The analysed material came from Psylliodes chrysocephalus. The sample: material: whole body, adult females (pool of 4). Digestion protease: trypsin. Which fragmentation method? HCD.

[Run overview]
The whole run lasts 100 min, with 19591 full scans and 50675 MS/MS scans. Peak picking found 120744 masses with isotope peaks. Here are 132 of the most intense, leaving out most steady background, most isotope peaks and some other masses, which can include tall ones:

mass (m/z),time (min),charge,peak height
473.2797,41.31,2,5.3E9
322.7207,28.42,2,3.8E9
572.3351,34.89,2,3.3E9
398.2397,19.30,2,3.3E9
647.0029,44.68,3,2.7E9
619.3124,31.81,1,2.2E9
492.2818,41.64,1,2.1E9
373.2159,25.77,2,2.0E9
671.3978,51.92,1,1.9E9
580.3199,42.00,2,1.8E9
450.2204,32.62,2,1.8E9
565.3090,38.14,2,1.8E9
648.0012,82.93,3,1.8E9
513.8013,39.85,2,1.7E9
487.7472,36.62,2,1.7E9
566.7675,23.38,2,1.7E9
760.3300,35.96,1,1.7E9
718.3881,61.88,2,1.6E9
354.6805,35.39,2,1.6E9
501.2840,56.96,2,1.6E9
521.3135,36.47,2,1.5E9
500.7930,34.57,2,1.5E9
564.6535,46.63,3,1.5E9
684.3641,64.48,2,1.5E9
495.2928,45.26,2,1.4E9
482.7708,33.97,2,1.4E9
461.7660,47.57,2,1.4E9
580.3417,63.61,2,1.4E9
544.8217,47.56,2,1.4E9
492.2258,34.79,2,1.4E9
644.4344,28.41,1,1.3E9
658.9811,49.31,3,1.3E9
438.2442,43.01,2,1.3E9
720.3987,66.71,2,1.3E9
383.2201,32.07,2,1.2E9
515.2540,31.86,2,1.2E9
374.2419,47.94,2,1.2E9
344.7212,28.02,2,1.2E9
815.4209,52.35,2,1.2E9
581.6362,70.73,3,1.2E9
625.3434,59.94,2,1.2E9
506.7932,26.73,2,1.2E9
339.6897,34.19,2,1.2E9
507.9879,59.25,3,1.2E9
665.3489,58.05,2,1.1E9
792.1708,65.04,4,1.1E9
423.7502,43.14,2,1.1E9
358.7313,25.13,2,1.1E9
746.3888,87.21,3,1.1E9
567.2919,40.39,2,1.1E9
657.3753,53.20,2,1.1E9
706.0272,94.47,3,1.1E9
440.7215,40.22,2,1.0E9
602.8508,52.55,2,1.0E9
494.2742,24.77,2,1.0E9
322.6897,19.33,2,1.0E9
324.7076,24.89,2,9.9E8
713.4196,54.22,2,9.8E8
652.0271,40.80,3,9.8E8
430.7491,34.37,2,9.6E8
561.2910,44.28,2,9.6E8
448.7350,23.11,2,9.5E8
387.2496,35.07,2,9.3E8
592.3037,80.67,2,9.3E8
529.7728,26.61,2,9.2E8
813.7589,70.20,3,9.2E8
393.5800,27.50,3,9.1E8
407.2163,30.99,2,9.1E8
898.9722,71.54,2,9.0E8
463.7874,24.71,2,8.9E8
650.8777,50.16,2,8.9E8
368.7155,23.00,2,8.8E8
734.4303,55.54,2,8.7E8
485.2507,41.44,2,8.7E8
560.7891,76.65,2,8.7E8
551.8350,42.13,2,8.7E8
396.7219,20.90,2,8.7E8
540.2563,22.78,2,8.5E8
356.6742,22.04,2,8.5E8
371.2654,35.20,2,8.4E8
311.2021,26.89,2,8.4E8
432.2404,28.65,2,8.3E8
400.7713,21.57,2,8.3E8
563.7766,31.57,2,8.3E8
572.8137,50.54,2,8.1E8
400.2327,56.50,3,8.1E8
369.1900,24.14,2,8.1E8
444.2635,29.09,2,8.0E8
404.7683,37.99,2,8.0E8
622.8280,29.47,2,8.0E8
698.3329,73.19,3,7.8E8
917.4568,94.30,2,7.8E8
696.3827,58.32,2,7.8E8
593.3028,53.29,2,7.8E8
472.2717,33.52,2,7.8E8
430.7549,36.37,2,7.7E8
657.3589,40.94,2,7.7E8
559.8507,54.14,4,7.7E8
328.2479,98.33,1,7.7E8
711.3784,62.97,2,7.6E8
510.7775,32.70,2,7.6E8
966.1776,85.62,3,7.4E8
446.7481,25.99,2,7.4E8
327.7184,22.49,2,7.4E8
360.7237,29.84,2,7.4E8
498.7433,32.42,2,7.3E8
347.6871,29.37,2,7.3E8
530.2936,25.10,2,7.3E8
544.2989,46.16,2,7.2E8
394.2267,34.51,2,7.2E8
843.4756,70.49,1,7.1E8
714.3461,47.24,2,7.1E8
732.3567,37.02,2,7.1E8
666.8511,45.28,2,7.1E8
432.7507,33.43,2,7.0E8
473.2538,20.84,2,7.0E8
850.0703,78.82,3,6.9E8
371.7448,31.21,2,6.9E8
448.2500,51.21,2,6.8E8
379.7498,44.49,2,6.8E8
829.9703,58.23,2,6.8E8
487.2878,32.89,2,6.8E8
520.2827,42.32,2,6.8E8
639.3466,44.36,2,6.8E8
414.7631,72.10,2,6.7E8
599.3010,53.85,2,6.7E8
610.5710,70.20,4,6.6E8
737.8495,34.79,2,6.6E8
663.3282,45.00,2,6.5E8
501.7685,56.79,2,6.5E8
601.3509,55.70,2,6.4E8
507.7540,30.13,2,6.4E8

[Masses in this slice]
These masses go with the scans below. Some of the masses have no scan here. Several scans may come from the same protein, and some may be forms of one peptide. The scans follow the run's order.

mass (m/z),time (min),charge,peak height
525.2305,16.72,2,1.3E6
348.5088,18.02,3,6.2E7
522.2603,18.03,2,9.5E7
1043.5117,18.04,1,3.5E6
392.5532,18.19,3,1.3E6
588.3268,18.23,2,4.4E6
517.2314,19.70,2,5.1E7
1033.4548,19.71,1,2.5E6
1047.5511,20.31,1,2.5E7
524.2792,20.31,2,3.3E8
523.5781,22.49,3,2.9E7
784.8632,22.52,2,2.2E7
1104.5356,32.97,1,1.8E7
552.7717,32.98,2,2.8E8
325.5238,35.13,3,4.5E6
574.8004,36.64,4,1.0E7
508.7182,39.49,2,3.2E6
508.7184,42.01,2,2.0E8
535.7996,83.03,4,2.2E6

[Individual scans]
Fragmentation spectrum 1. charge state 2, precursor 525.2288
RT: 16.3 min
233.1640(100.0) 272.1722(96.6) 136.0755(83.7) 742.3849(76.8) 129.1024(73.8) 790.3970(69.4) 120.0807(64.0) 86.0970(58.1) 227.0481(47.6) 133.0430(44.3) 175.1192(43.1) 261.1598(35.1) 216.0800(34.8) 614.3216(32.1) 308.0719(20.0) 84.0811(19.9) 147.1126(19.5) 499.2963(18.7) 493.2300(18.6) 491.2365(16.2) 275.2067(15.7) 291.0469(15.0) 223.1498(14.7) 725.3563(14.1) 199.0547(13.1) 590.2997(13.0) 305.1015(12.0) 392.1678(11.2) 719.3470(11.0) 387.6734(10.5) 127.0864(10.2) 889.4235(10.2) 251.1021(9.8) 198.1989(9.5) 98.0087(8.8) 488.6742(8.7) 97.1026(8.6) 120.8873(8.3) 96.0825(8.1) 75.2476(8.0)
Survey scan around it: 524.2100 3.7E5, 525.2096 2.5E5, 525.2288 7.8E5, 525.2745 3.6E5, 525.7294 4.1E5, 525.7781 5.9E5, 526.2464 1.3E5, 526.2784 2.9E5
First choice: C(+57.02)M(+15.99)QDNLPR - very high
Fragment ions:
imm. L/I	86.0970
a1	133.0430
y1	175.1192
y2	272.1722
b2	308.0719
parent-64^2+	493.2300
y4	499.2963
y5	614.3216
y6-17	725.3563
y6	742.3849
y7	889.4235

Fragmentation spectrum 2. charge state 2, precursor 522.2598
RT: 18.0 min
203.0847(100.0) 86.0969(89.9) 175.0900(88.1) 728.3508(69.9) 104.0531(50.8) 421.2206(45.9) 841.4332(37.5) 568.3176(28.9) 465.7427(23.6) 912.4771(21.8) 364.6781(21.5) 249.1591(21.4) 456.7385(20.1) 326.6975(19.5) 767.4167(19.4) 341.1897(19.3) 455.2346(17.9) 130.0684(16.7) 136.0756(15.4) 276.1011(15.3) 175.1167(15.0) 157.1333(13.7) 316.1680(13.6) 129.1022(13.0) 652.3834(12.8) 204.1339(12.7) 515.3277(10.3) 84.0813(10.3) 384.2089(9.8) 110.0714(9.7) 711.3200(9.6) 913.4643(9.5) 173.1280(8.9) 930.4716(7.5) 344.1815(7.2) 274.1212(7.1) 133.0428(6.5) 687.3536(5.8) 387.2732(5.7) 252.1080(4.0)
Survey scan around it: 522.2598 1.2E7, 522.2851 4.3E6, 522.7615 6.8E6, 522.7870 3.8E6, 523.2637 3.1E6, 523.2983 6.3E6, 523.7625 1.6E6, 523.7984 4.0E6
First choice: MAIC(+57.02)INHGK - very high
Fragment ions:
imm. K-17	84.0813
imm. L/I	86.0969
imm. M	104.0531
imm. H	110.0714
y1-18	129.1022
imm. C(cam)	133.0428
a2	175.0900
b2	203.0847
y2	204.1339
internal NH	252.1080
internal IC(+57.02)	274.1212
b3	316.1680
y3	341.1897
y6^2+	364.6781
y7^2+	421.2206
y4	455.2346
y8^2+	456.7385
y5	568.3176
y6-17	711.3200
y6	728.3508
y7	841.4332
y8	912.4771

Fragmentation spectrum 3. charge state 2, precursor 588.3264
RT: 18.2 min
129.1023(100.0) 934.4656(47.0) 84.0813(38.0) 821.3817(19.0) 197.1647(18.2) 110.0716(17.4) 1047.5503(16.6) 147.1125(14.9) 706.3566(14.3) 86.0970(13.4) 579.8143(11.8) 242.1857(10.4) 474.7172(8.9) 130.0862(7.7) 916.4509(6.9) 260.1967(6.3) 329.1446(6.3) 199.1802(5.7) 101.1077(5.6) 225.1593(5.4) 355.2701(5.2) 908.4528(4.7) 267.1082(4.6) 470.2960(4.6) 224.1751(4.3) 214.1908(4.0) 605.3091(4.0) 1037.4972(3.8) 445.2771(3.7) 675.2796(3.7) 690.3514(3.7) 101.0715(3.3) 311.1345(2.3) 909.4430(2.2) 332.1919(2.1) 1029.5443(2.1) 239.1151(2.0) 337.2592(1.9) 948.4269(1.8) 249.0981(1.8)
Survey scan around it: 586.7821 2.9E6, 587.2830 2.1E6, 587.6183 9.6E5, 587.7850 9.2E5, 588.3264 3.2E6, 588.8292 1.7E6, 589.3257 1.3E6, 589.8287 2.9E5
First choice: KIIDTC(+57.02)GQIK - very high
Fragment ions:
imm. K-17	84.0813
imm. L/I	86.0970
imm. Q	101.0715
a1	101.1077
y1-18	129.1023
y1-17	130.0862
y1	147.1125
a2	214.1908
b2-18	224.1751
b2-17	225.1593
b2	242.1857
y2	260.1967
b3-18	337.2592
b3	355.2701
y4	445.2771
b4	470.2960
parent-17^2+	579.8143
y5	605.3091
y6	706.3566
y7	821.3817
b8	916.4509
y8	934.4656
b9	1029.5443
y9	1047.5503

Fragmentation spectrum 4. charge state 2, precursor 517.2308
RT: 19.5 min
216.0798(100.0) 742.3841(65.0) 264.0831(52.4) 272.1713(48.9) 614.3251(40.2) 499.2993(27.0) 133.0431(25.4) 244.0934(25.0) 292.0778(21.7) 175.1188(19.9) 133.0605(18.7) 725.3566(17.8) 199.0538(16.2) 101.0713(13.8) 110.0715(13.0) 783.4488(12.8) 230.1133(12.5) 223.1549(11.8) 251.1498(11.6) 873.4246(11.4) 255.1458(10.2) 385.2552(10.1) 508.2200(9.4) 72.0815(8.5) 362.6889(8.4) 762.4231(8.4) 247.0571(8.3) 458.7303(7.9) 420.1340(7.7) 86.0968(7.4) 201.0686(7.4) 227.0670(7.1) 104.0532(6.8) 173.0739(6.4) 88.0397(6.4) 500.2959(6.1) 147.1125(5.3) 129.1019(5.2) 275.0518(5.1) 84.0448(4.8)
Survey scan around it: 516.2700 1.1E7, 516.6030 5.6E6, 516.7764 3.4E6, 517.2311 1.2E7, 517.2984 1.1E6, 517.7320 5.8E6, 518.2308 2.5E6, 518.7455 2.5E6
Relative to scan 1, this peptide measures about 16.00 Da lighter. Recurring here: scan 1's y1, y2, y4, y5 and y6. Shifted by that mass: that scan's b2 to 292.0778, y7 to 873.4246.
First choice: C(+57.02)MQDNLPR - very high
Fragment ions:
imm. Q-17	84.0448
imm. L/I	86.0968
imm. D	88.0397
imm. Q	101.0713
imm. M	104.0532
a1	133.0431
y1	175.1188
internal QD	244.0934
y2-17	255.1458
a2	264.0831
y2	272.1713
b2	292.0778
y6-18^2+	362.6889
y3	385.2552
b3	420.1340
y4	499.2993
parent-18^2+	508.2200
y5	614.3251
y6-17	725.3566
y6	742.3841
y7	873.4246

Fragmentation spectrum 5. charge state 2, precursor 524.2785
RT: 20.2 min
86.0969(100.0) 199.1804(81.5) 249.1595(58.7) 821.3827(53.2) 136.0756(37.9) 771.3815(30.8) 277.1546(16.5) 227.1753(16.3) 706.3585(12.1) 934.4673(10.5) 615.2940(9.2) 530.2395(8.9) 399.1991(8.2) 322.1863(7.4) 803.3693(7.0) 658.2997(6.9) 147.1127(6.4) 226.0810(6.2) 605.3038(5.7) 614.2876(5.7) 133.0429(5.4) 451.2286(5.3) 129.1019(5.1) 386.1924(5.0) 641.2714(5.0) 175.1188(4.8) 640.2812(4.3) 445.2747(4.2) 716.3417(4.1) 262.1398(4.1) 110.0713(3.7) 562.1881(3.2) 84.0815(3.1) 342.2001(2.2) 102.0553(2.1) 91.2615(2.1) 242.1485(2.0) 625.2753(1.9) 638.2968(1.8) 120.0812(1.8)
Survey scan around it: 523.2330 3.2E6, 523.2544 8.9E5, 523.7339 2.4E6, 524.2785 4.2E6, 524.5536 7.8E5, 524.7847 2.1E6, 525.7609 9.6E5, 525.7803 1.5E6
Against scan 3, this peptide measures about 128.10 Da lighter. Shared peaks include scan 3's y1, y4, y5, y6, y7 and y8. Moved by the same mass: scan 3's b3 to 227.1753 (b2 here), b4 to 342.2001 (b3 here).
First choice: IIDTC(+57.02)GQIK - very high
Fragment ions:
imm. K-17	84.0815
imm. L/I	86.0969
y1-18	129.1019
imm. C(cam)	133.0429
y1	147.1127
a2	199.1804
b2	227.1753
internal QI	242.1485
b3	342.2001
y4	445.2747
y5	605.3038
y6	706.3585
y7-18	803.3693
y7	821.3827
y8	934.4673

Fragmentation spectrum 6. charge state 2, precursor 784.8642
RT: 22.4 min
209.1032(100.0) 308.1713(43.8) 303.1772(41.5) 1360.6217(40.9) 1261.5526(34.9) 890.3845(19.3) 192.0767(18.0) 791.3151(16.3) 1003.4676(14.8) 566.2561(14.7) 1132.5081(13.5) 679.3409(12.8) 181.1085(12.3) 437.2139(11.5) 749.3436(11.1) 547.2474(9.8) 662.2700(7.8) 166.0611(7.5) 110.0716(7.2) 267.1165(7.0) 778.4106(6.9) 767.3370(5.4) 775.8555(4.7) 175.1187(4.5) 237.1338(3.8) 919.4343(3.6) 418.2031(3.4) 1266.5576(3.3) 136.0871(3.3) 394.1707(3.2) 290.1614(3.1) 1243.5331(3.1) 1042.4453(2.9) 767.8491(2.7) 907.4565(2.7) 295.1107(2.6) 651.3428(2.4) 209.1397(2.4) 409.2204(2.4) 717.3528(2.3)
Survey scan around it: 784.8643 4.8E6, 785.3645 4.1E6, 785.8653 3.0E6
First choice: AHVEELVEDEDQR - very high
Fragment ions:
imm. H	110.0716
y1	175.1187
a2	181.1085
b2	209.1032
internal HV-28	209.1397
internal HV	237.1338
b3-18	290.1614
y2	303.1772
b3	308.1713
a4	409.2204
y3	418.2031
b4	437.2139
y4	547.2474
b5	566.2561
a6	651.3428
y5	662.2700
b6	679.3409
y12^2+	749.3436
parent-18^2+	775.8555
b7	778.4106
y6	791.3151
y7	890.3845
b8	907.4565
y8	1003.4676
y9	1132.5081
y10-18	1243.5331
y10	1261.5526
b11	1266.5576
y11	1360.6217

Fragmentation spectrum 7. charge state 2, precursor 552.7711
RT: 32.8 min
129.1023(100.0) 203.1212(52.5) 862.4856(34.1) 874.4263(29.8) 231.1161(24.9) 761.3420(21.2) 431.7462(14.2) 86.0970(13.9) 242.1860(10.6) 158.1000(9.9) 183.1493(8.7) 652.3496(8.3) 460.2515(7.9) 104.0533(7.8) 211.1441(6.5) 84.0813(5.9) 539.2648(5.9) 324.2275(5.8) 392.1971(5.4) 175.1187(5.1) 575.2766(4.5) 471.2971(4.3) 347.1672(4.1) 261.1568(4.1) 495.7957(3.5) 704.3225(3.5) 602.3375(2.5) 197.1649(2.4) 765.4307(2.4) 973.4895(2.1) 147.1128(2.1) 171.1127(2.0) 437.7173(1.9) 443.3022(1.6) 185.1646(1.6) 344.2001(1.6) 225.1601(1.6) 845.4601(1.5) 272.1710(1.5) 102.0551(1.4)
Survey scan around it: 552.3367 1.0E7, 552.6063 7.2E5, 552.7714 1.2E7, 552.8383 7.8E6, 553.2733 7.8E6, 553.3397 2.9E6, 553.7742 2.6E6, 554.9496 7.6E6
First choice: MVLGEDIGDR - very high
Fragment ions:
imm. L/I	86.0970
imm. E	102.0551
imm. M	104.0533
internal LG	171.1127
y1	175.1187
a2	203.1212
b2	231.1161
b3	344.2001
y3	347.1672
y8^2+	437.7173
y4	460.2515
y5	575.2766
y6	704.3225
y7	761.3420
y8	874.4263
y9	973.4895

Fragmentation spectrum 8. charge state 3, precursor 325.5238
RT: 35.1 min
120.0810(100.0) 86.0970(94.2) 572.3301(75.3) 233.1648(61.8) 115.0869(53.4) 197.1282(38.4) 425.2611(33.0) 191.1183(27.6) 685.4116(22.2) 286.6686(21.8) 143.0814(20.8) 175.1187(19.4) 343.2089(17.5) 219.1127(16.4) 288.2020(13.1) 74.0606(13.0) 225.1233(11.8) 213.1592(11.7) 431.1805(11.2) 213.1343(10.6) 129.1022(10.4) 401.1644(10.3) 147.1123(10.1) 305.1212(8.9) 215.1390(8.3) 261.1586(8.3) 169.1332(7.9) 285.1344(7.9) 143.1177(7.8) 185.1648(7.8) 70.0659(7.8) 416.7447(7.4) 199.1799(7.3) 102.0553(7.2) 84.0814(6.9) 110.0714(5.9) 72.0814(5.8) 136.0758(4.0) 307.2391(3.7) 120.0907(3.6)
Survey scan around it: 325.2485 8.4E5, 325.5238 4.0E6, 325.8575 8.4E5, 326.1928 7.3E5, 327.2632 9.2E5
First choice: AAFIFHIR - very high
Fragment ions:
imm. L/I	86.0970
imm. H	110.0714
a2	115.0869
imm. F	120.0810
b2	143.0814
y1	175.1187
internal AF-28	191.1183
y3^2+	213.1343
internal AF	219.1127
internal FI-28	233.1648
internal FI	261.1586
internal FH	285.1344
y4^2+	286.6686
y2	288.2020
y5^2+	343.2089
y6^2+	416.7447
y3	425.2611
y4	572.3301
y5	685.4116

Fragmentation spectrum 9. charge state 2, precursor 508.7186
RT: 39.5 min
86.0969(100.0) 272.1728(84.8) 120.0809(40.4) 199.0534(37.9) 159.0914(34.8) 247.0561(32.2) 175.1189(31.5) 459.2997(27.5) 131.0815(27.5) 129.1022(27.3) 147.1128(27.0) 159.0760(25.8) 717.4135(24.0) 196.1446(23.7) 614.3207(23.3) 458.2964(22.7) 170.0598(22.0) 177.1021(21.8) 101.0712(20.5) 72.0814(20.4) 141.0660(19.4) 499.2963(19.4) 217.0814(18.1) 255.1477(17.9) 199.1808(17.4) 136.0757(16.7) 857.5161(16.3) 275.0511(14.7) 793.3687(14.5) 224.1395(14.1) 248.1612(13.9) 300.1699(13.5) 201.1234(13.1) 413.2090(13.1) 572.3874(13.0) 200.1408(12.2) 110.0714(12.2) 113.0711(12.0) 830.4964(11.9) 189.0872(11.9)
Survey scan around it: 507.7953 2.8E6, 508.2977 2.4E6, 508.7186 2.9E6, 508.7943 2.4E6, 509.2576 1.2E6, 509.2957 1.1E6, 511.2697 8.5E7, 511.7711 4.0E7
Compared with scan 4, this peptide measures about 17.02 Da lighter. Recurring here: that scan's y1, y2, y4 and y5.
First choice: C(+57.02)MQ(-17.03)DNLPR - low
Fragment ions:
imm. L/I	86.0969
y1	175.1189
y2-17	255.1477
y2	272.1728
y4	499.2963
y5	614.3207

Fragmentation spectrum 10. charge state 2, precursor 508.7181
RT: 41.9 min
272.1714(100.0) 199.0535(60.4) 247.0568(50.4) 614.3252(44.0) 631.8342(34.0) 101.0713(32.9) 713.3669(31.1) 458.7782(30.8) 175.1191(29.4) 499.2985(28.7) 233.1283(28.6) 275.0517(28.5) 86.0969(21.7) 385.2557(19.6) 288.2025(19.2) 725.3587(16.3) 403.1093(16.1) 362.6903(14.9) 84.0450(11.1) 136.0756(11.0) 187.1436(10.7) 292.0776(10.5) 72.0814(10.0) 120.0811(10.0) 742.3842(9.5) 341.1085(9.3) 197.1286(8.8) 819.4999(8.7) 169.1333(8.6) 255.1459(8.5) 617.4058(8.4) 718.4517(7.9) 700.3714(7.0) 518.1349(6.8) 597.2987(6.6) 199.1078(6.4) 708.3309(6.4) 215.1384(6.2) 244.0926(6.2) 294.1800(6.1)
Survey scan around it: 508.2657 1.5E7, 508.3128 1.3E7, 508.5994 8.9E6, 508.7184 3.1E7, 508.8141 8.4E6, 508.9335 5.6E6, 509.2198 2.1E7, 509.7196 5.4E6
Relative to scan 4, this peptide measures about 17.03 Da lighter. Shared peaks include scan 4's y1, y2, y3, y4, y5 and y6. Moved by the same mass: scan 4's b2 to 275.0517, b3 to 403.1093.
First choice: C(+39.99)MQDNLPR - moderate
Fragment ions:
imm. Q-17	84.0450
imm. L/I	86.0969
imm. Q	101.0713
y1	175.1191
internal QD	244.0926
a2	247.0568
y2-17	255.1459
y2	272.1714
b2	275.0517
y6-18^2+	362.6903
y3	385.2557
b3	403.1093
y4	499.2985
b4	518.1349
y5-17	597.2987
y5	614.3252
y6-17	725.3587
y6	742.3842

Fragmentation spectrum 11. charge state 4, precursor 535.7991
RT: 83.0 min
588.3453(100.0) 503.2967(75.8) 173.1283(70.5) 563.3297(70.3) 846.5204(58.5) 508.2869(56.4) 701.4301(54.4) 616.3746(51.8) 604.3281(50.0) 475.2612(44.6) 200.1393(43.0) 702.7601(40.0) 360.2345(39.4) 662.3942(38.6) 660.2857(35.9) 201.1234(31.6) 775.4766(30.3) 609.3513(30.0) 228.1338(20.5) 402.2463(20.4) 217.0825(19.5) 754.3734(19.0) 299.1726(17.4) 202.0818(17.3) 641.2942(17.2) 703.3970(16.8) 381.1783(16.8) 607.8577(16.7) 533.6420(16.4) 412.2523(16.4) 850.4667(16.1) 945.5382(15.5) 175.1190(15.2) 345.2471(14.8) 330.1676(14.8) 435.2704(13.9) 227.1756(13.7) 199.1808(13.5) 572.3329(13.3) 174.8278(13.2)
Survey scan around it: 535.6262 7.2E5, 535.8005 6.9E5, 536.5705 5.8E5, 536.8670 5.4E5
First choice: NSLLDHFVALTDLLLDGRK - high
Fragment ions:
b2	202.0818
internal LTD	330.1676
y3	360.2345
y4	475.2612
y10-18^2+	563.3297
y5	588.3453
y11^2+	607.8577
y6	701.4301

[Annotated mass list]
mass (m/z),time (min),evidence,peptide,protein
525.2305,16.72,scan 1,C(+57.02)M(+15.99)QDNLPR,Uncharacterized protein (A0A9P0G516)
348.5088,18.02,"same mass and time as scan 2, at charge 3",MAIC(+57.02)INHGK,Uncharacterized protein (A0A9P0G516)
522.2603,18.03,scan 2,MAIC(+57.02)INHGK,Uncharacterized protein (A0A9P0G516)
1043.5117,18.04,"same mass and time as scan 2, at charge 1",MAIC(+57.02)INHGK,Uncharacterized protein (A0A9P0G516)
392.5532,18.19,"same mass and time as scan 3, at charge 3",KIIDTC(+57.02)GQIK,Uncharacterized protein (A0A9P0G516)
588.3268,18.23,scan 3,KIIDTC(+57.02)GQIK,Uncharacterized protein (A0A9P0G516)
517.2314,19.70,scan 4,C(+57.02)MQDNLPR,Uncharacterized protein (A0A9P0G516)
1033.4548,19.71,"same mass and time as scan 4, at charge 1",C(+57.02)MQDNLPR,Uncharacterized protein (A0A9P0G516)
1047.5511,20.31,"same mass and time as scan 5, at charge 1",IIDTC(+57.02)GQIK,Uncharacterized protein (A0A9P0G516)
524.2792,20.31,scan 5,IIDTC(+57.02)GQIK,Uncharacterized protein (A0A9P0G516)
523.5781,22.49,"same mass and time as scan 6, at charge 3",AHVEELVEDEDQR,Uncharacterized protein (A0A9P0G516)
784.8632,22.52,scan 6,AHVEELVEDEDQR,Uncharacterized protein (A0A9P0G516)
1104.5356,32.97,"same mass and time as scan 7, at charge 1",MVLGEDIGDR,Uncharacterized protein (A0A9P0G516)
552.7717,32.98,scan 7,MVLGEDIGDR,Uncharacterized protein (A0A9P0G516)
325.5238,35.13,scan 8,AAFIFHIR,Nucleoporin Nup133/Nup155-like N-terminal domain-containing protein (A0A9P0GI77)
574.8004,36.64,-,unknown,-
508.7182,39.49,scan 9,C(+57.02)MQ(-17.03)DNLPR (uncertain),"Uncharacterized protein (A0A9P0G516), if the peptide is right"
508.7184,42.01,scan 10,C(+39.99)MQDNLPR (uncertain),"Uncharacterized protein (A0A9P0G516), if the peptide is right"
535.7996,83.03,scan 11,NSLLDHFVALTDLLLDGRK,Nucleoporin Nup133/Nup155-like N-terminal domain-containing protein (A0A9P0GI77)

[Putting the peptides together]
- Scans 1, 2, 3, 4, 5, 6 and 7: 6 peptides of Uncharacterized protein (PSYICH_LOCUS1980, A0A9P0G516). These scans cover residues 47-56, 62-70, 86-98, 100-109 and 123-130 of its 137 residues. Scans 9 and 10 may belong here too.
- Scans 8 and 11: 2 peptides of Nucleoporin Nup133/Nup155-like N-terminal domain-containing protein (PSYICH_LOCUS14830, A0A9P0GI77). These scans cover residues 518-525 and 792-810 of its 1148 residues.